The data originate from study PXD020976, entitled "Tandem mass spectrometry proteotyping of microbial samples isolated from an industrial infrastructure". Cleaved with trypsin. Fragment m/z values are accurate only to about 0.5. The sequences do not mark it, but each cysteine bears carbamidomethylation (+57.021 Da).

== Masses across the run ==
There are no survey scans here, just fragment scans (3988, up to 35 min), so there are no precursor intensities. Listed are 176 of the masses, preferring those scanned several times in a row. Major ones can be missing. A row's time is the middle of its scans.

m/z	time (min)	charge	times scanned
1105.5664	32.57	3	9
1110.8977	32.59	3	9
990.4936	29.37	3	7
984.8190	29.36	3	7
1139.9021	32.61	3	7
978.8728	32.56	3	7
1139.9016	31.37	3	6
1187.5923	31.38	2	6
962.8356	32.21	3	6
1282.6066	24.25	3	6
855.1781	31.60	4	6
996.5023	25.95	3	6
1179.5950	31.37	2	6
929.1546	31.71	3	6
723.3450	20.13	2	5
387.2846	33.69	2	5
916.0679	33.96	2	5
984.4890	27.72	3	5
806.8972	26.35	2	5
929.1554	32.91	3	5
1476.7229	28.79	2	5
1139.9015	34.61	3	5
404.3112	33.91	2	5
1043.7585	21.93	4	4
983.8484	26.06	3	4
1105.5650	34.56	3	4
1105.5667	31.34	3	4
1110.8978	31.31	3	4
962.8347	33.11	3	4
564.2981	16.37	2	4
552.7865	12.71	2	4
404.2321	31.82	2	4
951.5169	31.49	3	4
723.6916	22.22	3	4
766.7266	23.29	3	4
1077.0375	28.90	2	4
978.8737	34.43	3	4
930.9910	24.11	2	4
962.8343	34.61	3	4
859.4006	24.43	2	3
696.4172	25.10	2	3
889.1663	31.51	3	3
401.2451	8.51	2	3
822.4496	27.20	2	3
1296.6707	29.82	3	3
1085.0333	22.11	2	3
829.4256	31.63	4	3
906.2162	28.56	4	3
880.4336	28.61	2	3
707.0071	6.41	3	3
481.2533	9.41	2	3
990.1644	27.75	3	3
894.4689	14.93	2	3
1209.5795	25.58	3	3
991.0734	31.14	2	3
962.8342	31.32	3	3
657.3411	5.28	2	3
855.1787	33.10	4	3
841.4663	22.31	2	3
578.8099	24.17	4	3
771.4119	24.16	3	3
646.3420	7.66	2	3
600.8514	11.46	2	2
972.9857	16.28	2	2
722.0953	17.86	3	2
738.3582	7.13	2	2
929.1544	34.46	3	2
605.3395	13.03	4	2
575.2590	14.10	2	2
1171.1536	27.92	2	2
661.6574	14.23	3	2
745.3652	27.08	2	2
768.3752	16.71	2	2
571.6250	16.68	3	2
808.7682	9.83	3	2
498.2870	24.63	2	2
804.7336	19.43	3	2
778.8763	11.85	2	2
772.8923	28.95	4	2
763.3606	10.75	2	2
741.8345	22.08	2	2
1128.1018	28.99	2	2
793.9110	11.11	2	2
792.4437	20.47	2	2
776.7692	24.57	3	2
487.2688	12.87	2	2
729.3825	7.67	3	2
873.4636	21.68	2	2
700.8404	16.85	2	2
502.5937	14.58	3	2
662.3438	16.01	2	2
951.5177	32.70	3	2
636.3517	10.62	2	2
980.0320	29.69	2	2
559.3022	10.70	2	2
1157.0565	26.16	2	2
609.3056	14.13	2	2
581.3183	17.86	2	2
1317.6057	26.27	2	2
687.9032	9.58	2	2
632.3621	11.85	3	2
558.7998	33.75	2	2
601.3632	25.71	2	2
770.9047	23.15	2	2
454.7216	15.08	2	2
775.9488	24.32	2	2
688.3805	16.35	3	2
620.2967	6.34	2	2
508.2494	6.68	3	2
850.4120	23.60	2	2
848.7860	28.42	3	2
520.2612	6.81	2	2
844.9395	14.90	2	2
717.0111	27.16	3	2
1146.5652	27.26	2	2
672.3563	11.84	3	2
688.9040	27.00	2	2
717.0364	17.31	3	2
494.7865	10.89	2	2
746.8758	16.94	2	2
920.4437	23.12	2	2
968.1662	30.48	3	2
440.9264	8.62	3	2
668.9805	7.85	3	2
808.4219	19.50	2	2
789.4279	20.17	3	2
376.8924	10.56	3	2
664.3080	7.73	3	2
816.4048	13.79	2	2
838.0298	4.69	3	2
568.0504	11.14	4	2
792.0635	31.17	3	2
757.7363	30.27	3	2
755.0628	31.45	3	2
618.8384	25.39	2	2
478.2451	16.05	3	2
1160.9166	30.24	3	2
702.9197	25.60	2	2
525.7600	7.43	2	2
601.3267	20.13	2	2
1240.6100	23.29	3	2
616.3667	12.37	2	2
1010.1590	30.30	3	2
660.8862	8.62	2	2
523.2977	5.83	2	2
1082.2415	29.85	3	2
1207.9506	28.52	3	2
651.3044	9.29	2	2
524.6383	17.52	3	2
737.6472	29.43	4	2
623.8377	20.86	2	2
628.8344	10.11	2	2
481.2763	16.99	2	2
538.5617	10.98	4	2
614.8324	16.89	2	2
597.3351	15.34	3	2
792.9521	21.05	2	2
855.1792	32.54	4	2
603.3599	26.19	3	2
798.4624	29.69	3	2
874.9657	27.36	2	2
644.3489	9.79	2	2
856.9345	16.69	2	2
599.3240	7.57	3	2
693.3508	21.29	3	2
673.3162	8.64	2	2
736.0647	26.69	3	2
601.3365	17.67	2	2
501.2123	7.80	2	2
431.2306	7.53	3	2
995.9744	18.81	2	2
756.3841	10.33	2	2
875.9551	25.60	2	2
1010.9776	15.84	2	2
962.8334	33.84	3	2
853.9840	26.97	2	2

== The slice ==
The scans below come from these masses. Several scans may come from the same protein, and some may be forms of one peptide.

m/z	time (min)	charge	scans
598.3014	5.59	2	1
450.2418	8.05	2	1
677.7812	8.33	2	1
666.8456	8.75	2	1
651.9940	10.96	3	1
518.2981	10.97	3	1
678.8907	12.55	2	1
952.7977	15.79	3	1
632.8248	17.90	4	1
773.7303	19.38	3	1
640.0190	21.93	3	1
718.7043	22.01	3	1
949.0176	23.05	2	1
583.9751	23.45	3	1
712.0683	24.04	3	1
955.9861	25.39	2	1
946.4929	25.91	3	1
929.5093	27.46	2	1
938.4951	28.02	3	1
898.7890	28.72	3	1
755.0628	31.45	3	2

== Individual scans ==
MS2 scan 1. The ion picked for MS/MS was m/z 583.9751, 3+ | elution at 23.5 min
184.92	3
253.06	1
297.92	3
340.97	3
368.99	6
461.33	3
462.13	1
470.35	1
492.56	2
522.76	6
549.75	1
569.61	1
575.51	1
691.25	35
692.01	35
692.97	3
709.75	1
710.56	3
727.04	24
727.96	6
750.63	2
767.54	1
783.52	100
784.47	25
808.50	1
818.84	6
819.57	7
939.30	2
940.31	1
What each peak is: [(691.25, "y12(2+)"), (461.33, "y12(3+)"), (727.04, "y13(2+)"), (783.52, "y14(2+)"), (522.76, "y14(3+)"), (818.84, "y15(2+)"), (184.92, "b2"), (297.92, "b3"), (368.99, "b4"), (340.97, "a4")]
What it could be:
#1 IALAPDADGHMLALWR (0.90)

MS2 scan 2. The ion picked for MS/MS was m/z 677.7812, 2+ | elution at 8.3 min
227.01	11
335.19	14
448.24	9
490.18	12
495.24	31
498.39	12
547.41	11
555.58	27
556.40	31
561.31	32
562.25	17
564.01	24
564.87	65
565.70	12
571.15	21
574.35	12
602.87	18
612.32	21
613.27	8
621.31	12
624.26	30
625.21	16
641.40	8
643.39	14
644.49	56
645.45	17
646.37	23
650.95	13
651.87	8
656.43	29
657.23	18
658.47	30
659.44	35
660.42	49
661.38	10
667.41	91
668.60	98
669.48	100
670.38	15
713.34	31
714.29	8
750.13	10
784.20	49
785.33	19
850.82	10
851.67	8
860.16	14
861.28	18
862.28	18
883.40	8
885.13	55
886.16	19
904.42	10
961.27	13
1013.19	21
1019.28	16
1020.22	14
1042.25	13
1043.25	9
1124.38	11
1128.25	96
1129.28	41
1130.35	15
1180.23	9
What each peak is: [(335.19, "y2"), (495.24, "y3"), (624.26, "y4"), (784.20, "y5"), (885.13, "y6"), (1013.19, "y7"), (1128.25, "y8"), (564.87, "y8(2+)"), (621.31, "y9(2+)"), (227.01, "b2"), (571.15, "b5"), (860.16, "b7"), (1180.23, "b9"), (668.60, "precursor-18(2+)"), (669.48, "precursor-17(2+)"), (625.21, "y4 13C"), (785.33, "y5 13C"), (886.16, "y6 13C"), (1129.28, "y8 13C")]
What it could be:
#1 IIDQTCECCR (0.99)

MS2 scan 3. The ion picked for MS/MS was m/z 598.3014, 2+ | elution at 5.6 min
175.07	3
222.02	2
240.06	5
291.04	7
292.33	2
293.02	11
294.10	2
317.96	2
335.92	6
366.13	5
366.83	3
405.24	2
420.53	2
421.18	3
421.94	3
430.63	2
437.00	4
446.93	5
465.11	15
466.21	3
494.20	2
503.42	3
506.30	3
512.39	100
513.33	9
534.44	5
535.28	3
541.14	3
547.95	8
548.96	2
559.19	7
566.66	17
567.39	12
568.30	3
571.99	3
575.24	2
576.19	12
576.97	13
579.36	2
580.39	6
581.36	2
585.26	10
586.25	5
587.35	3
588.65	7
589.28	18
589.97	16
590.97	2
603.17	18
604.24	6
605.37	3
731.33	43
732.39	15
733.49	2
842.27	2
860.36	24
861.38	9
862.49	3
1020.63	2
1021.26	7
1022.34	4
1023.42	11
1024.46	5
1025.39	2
What each peak is: [(175.07, "y1"), (506.30, "y4"), (603.17, "y5"), (731.33, "y6"), (366.13, "y6(2+)"), (860.36, "y7"), (430.63, "y7(2+)"), (1023.42, "y8"), (512.39, "y8(2+)"), (547.95, "y9(2+)"), (465.11, "b4"), (1021.26, "b9"), (585.26, "y5-18"), (842.27, "y7-18"), (575.24, "b5-18"), (576.19, "b5-17"), (589.28, "precursor-18(2+)"), (589.97, "precursor-17(2+)"), (466.21, "b4 13C"), (604.24, "y5 13C"), (732.39, "y6 13C"), (861.38, "y7 13C"), (1022.34, "b9 13C"), (1024.46, "y8 13C")]
What it could be:
#1 TAYEKPTTER (0.99)

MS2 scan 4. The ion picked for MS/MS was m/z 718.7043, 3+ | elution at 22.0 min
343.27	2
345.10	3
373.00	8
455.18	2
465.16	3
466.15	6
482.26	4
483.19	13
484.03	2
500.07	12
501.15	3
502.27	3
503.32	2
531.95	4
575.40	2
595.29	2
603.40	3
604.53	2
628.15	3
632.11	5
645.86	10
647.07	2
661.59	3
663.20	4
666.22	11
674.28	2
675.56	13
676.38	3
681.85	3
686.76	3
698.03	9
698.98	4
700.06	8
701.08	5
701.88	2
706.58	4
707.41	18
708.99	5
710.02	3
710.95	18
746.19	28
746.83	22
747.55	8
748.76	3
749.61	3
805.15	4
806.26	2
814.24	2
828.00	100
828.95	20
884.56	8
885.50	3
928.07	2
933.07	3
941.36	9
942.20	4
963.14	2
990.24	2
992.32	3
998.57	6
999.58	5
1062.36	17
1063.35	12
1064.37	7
What each peak is: [(343.27, "y3"), (595.29, "y5"), (575.40, "y11(2+)"), (675.56, "y13(2+)"), (710.95, "y14(2+)"), (746.19, "y15(2+)"), (828.00, "y16(2+)"), (884.56, "y17(2+)"), (941.36, "y18(2+)"), (998.57, "y19(2+)"), (700.06, "y20(3+)"), (500.07, "b5"), (663.20, "b6"), (483.19, "b5-17"), (666.22, "y19(3+) or y13-18(2+)"), (484.03, "b5-17 13C"), (501.15, "b5 13C")]
What it could be:
#1 GTNNLYAASLADAALLHDAPR (0.99)

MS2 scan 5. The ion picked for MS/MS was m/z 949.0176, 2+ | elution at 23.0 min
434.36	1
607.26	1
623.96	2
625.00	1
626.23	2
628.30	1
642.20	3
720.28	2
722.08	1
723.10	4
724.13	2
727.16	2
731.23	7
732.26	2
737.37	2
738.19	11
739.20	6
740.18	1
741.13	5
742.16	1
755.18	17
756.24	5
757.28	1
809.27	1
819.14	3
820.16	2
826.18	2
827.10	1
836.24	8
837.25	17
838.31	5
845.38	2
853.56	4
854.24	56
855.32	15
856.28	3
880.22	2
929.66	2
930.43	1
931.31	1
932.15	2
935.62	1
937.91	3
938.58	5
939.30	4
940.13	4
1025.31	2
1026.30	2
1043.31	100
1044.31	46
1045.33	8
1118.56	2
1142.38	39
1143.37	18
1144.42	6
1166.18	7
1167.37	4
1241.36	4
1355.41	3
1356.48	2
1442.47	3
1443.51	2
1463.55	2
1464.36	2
What each peak is: [(731.23, "y7"), (1043.31, "y10"), (1142.38, "y11"), (1241.36, "y12"), (1355.41, "y13"), (1442.47, "y14"), (755.18, "b7"), (854.24, "b8"), (1463.55, "b14"), (738.19, "b7-17"), (836.24, "b8-18"), (837.25, "b8-17"), (732.26, "y7 13C"), (739.20, "b7-17 13C"), (756.24, "b7 13C"), (838.31, "b8-17 13C"), (855.32, "b8 13C"), (1044.31, "y10 13C"), (1143.37, "y11 13C"), (1356.48, "y13 13C"), (1443.51, "y14 13C"), (1464.36, "b14 13C")]
What it could be:
#1 LIDISNVVPTNPSLEASK (0.99)

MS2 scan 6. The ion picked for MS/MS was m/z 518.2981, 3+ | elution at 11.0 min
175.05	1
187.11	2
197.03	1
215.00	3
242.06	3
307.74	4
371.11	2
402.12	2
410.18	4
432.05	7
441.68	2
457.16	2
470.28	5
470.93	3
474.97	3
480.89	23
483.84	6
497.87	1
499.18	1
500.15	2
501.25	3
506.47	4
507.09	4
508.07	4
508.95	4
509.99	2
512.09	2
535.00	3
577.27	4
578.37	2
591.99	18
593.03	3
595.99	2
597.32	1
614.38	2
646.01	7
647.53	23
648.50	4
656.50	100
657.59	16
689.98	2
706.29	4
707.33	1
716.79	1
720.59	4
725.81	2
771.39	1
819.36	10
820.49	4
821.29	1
What each peak is: [(535.00, "y9(2+)"), (591.99, "y10(2+)"), (656.50, "y11(2+)"), (720.59, "y12(2+)"), (480.89, "y12(3+)"), (242.06, "b2"), (647.53, "y11-18(2+)")]
What it could be:
#1 LKENEPVEVALRR (0.99)

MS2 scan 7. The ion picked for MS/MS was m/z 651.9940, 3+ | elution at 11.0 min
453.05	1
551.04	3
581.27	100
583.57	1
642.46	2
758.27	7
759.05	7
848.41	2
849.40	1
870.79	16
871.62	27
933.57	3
What each peak is: [(758.27, "y13(2+)"), (870.79, "y15(2+)"), (581.27, "y15(3+)")]
What it could be:
#1 VNPQPEPIYTDGENRPK (0.60)
#2 none of these (0.40)

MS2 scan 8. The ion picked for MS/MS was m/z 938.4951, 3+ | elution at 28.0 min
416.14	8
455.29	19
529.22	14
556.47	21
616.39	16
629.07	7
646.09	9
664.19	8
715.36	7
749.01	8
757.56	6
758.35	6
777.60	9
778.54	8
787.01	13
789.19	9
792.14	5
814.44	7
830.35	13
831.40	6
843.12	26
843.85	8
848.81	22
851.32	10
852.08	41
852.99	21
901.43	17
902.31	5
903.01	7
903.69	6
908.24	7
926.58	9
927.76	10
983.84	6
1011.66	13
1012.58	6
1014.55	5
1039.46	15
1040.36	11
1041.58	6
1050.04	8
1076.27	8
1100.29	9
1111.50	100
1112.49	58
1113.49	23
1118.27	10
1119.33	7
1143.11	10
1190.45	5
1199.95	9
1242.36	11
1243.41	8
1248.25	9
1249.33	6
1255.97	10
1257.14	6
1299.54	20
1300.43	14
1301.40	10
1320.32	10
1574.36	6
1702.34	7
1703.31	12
What each peak is: [(416.14, "y3"), (529.22, "y4"), (616.39, "y5"), (715.36, "y6"), (830.35, "y7"), (901.43, "y8"), (1014.55, "y9"), (1111.50, "y10"), (556.47, "y10(2+)"), (848.81, "y15(2+)"), (1011.66, "y19(2+)"), (664.19, "b6"), (792.14, "b7"), (1118.27, "b11"), (852.08, "b16(2+)"), (1050.04, "b20(2+)"), (1143.11, "b22(2+)"), (1199.95, "b23(2+)"), (1255.97, "b24(2+)"), (1320.32, "b25(2+)"), (646.09, "b6-18"), (1100.29, "b11-18"), (749.01, "b14-18(2+)"), (1190.45, "b23-18(2+)"), (1242.36, "y23(2+) or y11"), (1299.54, "y12 or y24(2+)"), (831.40, "y7 13C"), (902.31, "y8 13C"), (1112.49, "y10 13C"), (1119.33, "b11 13C")]
What it could be:
#1 QSDFSVKPTGAPWLGMPIADVSLLQR (0.99)

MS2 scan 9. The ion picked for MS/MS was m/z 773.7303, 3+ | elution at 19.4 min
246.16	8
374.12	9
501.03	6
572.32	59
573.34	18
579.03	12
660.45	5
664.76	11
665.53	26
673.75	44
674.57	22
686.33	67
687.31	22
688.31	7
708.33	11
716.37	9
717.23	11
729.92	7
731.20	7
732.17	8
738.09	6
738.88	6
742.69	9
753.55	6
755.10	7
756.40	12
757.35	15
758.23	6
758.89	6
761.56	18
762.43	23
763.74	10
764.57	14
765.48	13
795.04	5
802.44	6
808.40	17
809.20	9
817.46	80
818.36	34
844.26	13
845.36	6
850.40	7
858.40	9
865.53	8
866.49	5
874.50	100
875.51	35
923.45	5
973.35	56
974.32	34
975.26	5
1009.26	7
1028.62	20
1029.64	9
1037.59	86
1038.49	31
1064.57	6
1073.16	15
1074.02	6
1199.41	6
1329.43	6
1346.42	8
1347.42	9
What each peak is: [(246.16, "y2"), (374.12, "y3"), (572.32, "y5"), (686.33, "y6"), (757.35, "y7"), (858.40, "y8"), (973.35, "y9"), (802.44, "y15(2+)"), (716.37, "b6"), (844.26, "b8"), (1199.41, "b11"), (731.20, "b13(2+)"), (817.46, "b15(2+)"), (874.50, "b16(2+)"), (1037.59, "b19(2+)"), (756.40, "b7-17"), (808.40, "b15-18(2+)"), (865.53, "b16-18(2+)"), (1028.62, "b19-18(2+)"), (664.76, "b12-18(2+) or y12-18(2+)"), (673.75, "y12(2+) or b12(2+)"), (1073.16, "b20(2+) or y20-18(2+)"), (573.34, "y5 13C"), (687.31, "y6 13C"), (758.23, "y7 13C"), (845.36, "b8 13C"), (974.32, "y9 13C")]
What it could be:
#1 RAYVLLGAEPEFDTANPTQAR (0.99)

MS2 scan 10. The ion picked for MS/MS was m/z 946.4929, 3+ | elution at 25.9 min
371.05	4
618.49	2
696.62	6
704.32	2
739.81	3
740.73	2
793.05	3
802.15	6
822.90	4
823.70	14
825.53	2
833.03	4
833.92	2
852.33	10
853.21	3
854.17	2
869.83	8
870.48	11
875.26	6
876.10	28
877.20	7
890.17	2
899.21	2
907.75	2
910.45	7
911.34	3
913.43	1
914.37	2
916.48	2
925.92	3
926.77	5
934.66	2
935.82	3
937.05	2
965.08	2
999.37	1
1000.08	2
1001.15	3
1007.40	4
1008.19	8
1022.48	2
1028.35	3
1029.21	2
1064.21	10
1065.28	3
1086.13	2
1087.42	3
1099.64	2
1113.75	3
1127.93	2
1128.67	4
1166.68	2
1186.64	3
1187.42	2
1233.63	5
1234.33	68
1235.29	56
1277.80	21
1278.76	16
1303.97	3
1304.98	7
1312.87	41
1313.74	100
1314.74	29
What each peak is: [(910.45, "y8"), (618.49, "y11(2+)"), (739.81, "y13(2+)"), (833.03, "y14(2+)"), (925.92, "y16(2+)"), (1064.21, "y18(2+)"), (1099.64, "y19(2+)"), (1234.33, "y22(2+)"), (1277.80, "y23(2+)"), (852.33, "y23(3+)"), (1312.87, "y24(2+)"), (876.10, "y24(3+)"), (802.15, "b15(2+)"), (1000.08, "b19(2+)"), (869.83, "y24-18(3+)"), (911.34, "y8 13C")]
What it could be:
#1 VIASPDGALYVSWSRPLDAPYTGFVR (0.99)

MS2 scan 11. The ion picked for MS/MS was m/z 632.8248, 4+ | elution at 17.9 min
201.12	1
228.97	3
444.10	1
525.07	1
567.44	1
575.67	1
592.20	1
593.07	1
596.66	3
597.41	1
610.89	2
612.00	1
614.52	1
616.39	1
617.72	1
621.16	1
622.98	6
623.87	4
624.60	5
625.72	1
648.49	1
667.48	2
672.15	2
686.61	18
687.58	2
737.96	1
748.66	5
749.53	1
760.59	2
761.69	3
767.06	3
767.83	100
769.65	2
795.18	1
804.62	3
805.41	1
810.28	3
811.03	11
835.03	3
What each peak is: no assignments
What it could be: unidentified

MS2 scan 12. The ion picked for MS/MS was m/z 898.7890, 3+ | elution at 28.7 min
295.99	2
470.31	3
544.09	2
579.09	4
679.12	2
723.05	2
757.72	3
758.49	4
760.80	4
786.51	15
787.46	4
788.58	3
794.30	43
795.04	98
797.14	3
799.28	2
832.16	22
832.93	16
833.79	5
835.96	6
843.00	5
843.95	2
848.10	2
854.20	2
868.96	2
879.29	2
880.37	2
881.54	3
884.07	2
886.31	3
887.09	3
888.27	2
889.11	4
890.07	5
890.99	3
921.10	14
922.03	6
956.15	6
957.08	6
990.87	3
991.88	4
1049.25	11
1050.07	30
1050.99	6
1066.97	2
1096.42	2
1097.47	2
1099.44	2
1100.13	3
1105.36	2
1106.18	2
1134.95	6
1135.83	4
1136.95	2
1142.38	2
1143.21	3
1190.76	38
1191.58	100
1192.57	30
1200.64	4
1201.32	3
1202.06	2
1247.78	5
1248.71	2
What each peak is: [(786.51, "y15(2+)"), (921.10, "y18(2+)"), (1049.25, "y20(2+)"), (1190.76, "y23(2+)"), (794.30, "y23(3+)"), (1247.78, "y24(2+)"), (832.16, "y24(3+)")]
What it could be:
#1 LSIPSVWAGVLGSACSVAPWHSEAGR (0.90)

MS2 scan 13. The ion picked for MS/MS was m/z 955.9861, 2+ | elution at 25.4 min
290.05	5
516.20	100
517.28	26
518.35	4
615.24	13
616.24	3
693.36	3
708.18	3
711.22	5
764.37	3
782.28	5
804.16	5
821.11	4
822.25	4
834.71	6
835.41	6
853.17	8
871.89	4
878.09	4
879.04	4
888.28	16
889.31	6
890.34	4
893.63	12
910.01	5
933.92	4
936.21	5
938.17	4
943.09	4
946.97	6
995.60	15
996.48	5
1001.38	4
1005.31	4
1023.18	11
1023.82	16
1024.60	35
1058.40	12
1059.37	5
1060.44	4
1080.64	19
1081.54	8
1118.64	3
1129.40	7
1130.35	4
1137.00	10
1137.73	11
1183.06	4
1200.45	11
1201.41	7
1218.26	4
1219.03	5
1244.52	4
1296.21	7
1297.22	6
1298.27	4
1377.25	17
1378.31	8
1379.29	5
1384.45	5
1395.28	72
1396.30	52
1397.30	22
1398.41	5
What each peak is: [(290.05, "y2"), (516.20, "y4"), (615.24, "y5"), (888.28, "y7"), (1001.38, "y8"), (1058.40, "y9"), (1129.40, "y10"), (1200.45, "y11"), (1384.45, "y13"), (782.28, "b9"), (853.17, "b10"), (1023.18, "b12"), (1395.28, "b15"), (764.37, "b9-18"), (835.41, "b10-18"), (1005.31, "b12-18"), (946.97, "precursor-18(2+)"), (517.28, "y4 13C"), (616.24, "y5 13C"), (889.31, "y7 13C"), (1059.37, "y9 13C"), (1130.35, "y10 13C"), (1201.41, "y11 13C"), (1396.30, "b15 13C")]
What it could be:
#1 VGSPADAIAAGICLVPEDR (0.99)

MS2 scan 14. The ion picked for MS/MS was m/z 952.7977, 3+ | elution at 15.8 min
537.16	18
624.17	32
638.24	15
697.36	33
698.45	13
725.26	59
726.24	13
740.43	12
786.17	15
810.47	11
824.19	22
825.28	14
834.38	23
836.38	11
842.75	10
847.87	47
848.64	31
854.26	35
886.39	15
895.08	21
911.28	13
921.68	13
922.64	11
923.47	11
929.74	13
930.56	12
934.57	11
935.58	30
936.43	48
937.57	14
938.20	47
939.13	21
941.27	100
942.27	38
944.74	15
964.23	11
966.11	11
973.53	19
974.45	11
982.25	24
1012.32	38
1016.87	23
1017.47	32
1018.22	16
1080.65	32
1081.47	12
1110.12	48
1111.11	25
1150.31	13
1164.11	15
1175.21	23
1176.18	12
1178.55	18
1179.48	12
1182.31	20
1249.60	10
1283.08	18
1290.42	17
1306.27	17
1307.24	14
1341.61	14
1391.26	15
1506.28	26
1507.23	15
What each peak is: [(697.36, "y6"), (834.38, "y7"), (938.20, "y19(2+)"), (973.53, "y20(2+)"), (1017.47, "y21(2+)"), (1110.12, "y22(2+)"), (1178.55, "y23(2+)"), (786.17, "y23(3+)"), (847.87, "y26(3+)"), (638.24, "b7"), (824.19, "b8"), (911.28, "b9"), (982.25, "b10"), (1012.32, "b22(2+)"), (1080.65, "b23(2+)"), (1249.60, "b26(2+)"), (1341.61, "b28(2+)"), (740.43, "y14(2+) or y22(3+)"), (854.26, "y17(2+) or b18(2+)"), (964.23, "b10-18 or y20-18(2+)"), (1150.31, "b12 or y11"), (1306.27, "b27(2+) or b14"), (698.45, "y6 13C")]
What it could be:
#1 SIDGGAHWSAPAGVANTNGGSDHPQLLAR (0.99)

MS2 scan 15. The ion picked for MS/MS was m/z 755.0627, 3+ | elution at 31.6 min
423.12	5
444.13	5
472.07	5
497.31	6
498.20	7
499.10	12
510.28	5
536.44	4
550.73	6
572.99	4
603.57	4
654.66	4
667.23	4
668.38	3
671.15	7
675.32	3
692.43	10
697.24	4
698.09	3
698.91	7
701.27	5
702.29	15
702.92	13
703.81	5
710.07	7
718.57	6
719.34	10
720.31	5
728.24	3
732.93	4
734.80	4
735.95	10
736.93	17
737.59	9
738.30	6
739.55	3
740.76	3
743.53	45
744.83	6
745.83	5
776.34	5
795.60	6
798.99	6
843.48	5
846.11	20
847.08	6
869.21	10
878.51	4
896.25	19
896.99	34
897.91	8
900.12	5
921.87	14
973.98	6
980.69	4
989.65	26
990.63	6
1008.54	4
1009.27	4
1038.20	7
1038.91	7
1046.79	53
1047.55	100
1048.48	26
What each peak is: [(846.11, "y15(2+)"), (896.25, "y16(2+)"), (989.65, "y17(2+)"), (1046.79, "y18(2+)"), (737.59, "b14-18(2+)")]
What it could be:
#1 AVDWTTALEYVANGLNEIKR (0.65)
#2 none of these (0.35)

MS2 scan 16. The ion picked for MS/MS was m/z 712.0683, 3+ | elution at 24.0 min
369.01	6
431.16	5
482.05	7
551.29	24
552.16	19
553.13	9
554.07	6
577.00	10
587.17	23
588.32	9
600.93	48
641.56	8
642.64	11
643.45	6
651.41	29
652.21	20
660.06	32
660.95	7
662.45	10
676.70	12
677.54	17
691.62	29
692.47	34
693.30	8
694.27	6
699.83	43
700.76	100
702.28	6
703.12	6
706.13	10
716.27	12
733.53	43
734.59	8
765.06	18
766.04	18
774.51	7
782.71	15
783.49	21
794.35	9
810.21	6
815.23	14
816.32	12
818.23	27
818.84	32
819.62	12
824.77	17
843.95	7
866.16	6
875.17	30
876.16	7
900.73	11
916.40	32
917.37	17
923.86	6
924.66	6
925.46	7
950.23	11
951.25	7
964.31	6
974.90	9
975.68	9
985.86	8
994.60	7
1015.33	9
What each peak is: [(431.16, "y4"), (587.17, "y6"), (716.27, "y7"), (815.23, "y8"), (916.40, "y9"), (1015.33, "y10"), (577.00, "y11(2+)"), (641.56, "y12(2+)"), (676.70, "y13(2+)"), (733.53, "y14(2+)"), (818.84, "y16(2+)"), (875.17, "y17(2+)"), (924.66, "y18(2+)"), (974.90, "y19(2+)"), (660.06, "b13(2+)"), (369.01, "b4-17"), (482.05, "b5-17"), (551.29, "b11-18(2+)"), (600.93, "b12-18(2+)"), (700.76, "b14-18(2+)"), (651.41, "b13-18(2+) or b7-18"), (706.13, "precursor-18(3+)"), (588.32, "y6 13C"), (917.37, "y9 13C")]
What it could be:
#1 QGTVLAVLAEHVTVEGVNVAK (0.99)

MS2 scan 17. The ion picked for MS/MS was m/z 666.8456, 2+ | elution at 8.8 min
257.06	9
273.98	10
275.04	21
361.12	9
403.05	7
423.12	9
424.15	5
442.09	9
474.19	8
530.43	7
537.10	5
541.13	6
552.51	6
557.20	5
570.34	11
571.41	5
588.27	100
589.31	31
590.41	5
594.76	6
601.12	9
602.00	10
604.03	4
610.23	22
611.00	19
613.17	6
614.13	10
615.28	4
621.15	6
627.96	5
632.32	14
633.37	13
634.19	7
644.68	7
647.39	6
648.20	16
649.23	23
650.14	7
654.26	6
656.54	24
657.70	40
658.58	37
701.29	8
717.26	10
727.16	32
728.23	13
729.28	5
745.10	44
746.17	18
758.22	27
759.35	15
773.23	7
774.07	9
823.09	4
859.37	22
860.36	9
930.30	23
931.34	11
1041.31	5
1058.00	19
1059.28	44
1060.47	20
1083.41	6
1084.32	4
What each peak is: [(275.04, "y2"), (588.27, "y5"), (701.29, "y6"), (758.22, "y7"), (859.37, "y8"), (930.30, "y9"), (1059.28, "y10"), (610.23, "y11(2+)"), (273.98, "b2"), (403.05, "b3"), (632.32, "b6"), (745.10, "b7"), (257.06, "y2-18"), (557.20, "b5-18"), (614.13, "b6-18"), (727.16, "b7-18"), (604.03, "a6"), (657.70, "precursor-18(2+)"), (589.31, "y5 13C"), (615.28, "b6-18 13C"), (728.23, "b7-18 13C"), (746.17, "b7 13C"), (759.35, "y7 13C"), (860.36, "y8 13C"), (931.34, "y9 13C"), (1060.47, "y10 13C")]
What it could be:
#1 ICEATGIPTDKK (0.99)

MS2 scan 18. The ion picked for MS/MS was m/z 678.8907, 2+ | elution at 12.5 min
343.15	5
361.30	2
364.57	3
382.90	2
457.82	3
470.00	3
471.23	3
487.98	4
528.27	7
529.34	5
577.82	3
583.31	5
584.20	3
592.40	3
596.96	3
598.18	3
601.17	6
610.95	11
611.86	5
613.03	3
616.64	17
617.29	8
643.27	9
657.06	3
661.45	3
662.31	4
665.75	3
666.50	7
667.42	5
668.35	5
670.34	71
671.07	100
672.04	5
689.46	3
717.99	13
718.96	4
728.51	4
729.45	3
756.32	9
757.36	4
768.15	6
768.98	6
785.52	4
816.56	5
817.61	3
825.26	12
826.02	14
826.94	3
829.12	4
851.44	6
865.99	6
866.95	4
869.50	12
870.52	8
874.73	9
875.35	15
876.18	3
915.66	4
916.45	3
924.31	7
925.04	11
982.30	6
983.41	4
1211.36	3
What each peak is: [(343.15, "y3"), (471.23, "y4"), (528.27, "y5"), (643.27, "y6"), (756.32, "y7"), (869.50, "y8"), (601.17, "b6"), (851.44, "y8-18"), (757.36, "y7 13C"), (870.52, "y8 13C")]
What it could be:
#1 SSAEIIIDGKPVK (0.99)

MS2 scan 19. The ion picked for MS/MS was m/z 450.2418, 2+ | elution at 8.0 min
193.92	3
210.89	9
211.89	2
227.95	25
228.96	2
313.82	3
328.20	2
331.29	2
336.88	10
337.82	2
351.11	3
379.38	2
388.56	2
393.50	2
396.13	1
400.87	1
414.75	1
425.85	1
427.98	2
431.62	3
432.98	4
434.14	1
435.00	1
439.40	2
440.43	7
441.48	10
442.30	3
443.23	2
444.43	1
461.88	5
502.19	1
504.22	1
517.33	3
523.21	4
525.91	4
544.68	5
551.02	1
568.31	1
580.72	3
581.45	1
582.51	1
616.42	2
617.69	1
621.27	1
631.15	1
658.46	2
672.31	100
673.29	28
What each peak is: no assignments
What it could be: no confident match

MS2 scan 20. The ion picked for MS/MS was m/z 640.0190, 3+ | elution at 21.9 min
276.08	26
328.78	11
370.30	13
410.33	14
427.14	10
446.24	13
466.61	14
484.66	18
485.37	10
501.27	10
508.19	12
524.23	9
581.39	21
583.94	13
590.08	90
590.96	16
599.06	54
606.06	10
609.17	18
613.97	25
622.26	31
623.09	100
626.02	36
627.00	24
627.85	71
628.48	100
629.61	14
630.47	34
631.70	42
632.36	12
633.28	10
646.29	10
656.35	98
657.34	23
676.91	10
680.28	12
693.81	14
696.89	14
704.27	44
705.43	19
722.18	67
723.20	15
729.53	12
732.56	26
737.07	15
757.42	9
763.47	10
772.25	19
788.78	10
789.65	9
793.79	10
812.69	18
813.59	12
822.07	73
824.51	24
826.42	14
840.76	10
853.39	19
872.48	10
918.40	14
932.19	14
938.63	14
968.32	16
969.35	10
What each peak is: [(276.08, "y2"), (446.24, "y4"), (656.35, "y6"), (757.42, "y7"), (599.06, "y11(2+)"), (508.19, "b5"), (609.17, "b6"), (722.18, "b7"), (410.33, "b8(2+)"), (466.61, "b9(2+)"), (524.23, "b10(2+)"), (581.39, "b11(2+)"), (631.70, "b12(2+)"), (680.28, "b13(2+)"), (737.07, "b14(2+)"), (772.25, "b15(2+)"), (822.07, "b16(2+)"), (872.48, "b17(2+)"), (853.39, "y8-18"), (704.27, "b7-18"), (657.34, "y6 13C"), (705.43, "b7-18 13C"), (723.20, "b7 13C")]
What it could be:
#1 DHALATLPIDNTPLAVTR (0.99)

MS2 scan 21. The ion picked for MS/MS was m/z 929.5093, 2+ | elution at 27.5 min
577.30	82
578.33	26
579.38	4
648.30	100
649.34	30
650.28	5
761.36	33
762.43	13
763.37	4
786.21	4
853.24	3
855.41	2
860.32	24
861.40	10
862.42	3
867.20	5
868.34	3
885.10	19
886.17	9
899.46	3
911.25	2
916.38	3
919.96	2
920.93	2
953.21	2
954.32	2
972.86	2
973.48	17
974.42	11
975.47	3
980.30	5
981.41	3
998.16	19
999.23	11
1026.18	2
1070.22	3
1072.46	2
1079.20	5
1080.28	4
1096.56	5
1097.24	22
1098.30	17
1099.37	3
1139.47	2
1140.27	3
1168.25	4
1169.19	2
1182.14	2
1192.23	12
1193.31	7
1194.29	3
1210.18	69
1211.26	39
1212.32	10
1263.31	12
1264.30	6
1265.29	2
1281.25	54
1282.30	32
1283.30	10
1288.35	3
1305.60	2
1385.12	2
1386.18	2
What each peak is: [(577.30, "y5"), (648.30, "y6"), (761.36, "y7"), (860.32, "y8"), (973.48, "y9"), (1072.46, "y10"), (1288.35, "y12"), (786.21, "b8"), (885.10, "b9"), (998.16, "b10"), (1097.24, "b11"), (1210.18, "b12"), (1281.25, "b13"), (867.20, "b9-18"), (980.30, "b10-18"), (1079.20, "b11-18"), (1192.23, "b12-18"), (1263.31, "b13-18"), (578.33, "y5 13C"), (649.34, "y6 13C"), (762.43, "y7 13C"), (861.40, "y8 13C"), (868.34, "b9-18 13C"), (886.17, "b9 13C"), (974.42, "y9 13C"), (981.41, "b10-18 13C"), (999.23, "b10 13C"), (1098.30, "b11 13C"), (1211.26, "b12 13C"), (1282.30, "b13 13C")]
What it could be:
#1 AALDQADTVIVLAPFASR (0.90)

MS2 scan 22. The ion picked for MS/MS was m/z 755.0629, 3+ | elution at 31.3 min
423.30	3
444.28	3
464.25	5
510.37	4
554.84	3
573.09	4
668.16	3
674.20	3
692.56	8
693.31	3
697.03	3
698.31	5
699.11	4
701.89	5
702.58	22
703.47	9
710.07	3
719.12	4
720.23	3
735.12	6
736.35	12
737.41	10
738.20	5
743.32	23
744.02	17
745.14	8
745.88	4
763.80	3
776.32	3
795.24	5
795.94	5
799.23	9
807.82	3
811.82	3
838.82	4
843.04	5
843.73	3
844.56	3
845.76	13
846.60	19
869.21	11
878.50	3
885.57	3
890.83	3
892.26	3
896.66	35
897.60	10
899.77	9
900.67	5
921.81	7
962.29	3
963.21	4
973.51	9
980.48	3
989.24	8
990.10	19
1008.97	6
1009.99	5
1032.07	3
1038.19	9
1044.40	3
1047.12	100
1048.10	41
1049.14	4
What each peak is: [(845.76, "y15(2+)"), (896.66, "y16(2+)"), (1047.12, "y18(2+)"), (674.20, "b6"), (1038.19, "y18-18(2+)")]
What it could be:
#1 AVDWTTALEYVANGLNEIKR (0.75)
#2 none of these (0.25)

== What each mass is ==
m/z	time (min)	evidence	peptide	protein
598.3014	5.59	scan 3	TAYEKPTTER	rpsU
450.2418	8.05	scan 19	not assigned	-
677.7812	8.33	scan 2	IIDQTCECCR	Glycosyl hydrolase (A0ABM9IIC9)
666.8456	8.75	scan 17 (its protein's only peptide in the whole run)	ICEATGIPTDKK	rpsM (rests on one peptide)
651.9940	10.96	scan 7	VNPQPEPIYTDGENRPK (uncertain)	Glycosyl hydrolase (A0ABM9IIC9), if the peptide is right
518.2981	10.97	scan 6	LKENEPVEVALRR	rpsU
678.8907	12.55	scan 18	SSAEIIIDGKPVK	Xylose import ATP-binding protein XylG (A0ABM9IH98)
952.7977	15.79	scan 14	SIDGGAHWSAPAGVANTNGGSDHPQLLAR	Glycosyl hydrolase (A0ABM9IIC9)
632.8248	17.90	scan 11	not assigned	-
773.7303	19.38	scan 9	RAYVLLGAEPEFDTANPTQAR	nqo3
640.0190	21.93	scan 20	DHALATLPIDNTPLAVTR	Glycosyl hydrolase (A0ABM9IIC9)
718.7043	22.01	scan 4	GTNNLYAASLADAALLHDAPR	DUF2252 domain-containing protein (A0ABN9I738)
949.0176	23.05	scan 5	LIDISNVVPTNPSLEASK	Glycosyl hydrolase (A0ABM9IIC9)
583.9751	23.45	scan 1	IALAPDADGHMLALWR	Glycosyl hydrolase (A0ABM9IIC9)
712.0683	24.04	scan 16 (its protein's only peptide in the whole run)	QGTVLAVLAEHVTVEGVNVAK	rplX (rests on one peptide)
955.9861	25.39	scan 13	VGSPADAIAAGICLVPEDR	Xylose import ATP-binding protein XylG (A0ABM9IH98)
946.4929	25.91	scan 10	VIASPDGALYVSWSRPLDAPYTGFVR	Glycosyl hydrolase (A0ABM9IIC9)
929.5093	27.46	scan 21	AALDQADTVIVLAPFASR	nqo3
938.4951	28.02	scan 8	QSDFSVKPTGAPWLGMPIADVSLLQR	nqo3
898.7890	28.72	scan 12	LSIPSVWAGVLGSACSVAPWHSEAGR	DUF2252 domain-containing protein (A0ABN9I738)
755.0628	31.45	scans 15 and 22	AVDWTTALEYVANGLNEIKR (uncertain)	nqo3, if the peptide is right

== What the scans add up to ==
- Scans 1, 2, 5, 10, 14 and 20: 6 peptides of Glycosyl hydrolase (R38712_00722, A0ABM9IIC9, Ralstonia pickettii). These scans cover residues 98-123, 205-230, 239-256, 355-383 and 400-417 of its 417 residues. Scan 7 may belong here too.
- Scans 3 and 6: 2 peptides of Small ribosomal subunit protein bS21 (rpsU, B2U814, Ralstonia pickettii). These scans cover residues 6-18 and 36-45 of its 70 residues.
- Scans 4 and 12: 2 peptides of DUF2252 domain-containing protein (R38712_03201, A0ABN9I738, Ralstonia pickettii). These scans cover residues 37-57 and 254-279 of its 408 residues.
- Scans 8, 9 and 21: 3 peptides of NADH-quinone oxidoreductase (nqo3, A0ABN9I975, Ralstonia pickettii). These scans cover residues 347-372 and 537-575 of its 783 residues. Scans 15 and 22 may belong here too.
- Scans 13 and 18: 2 peptides of Xylose import ATP-binding protein XylG (xylG_1, A0ABM9IH98, Ralstonia pickettii). These scans cover residues 320-351 of its 515 residues.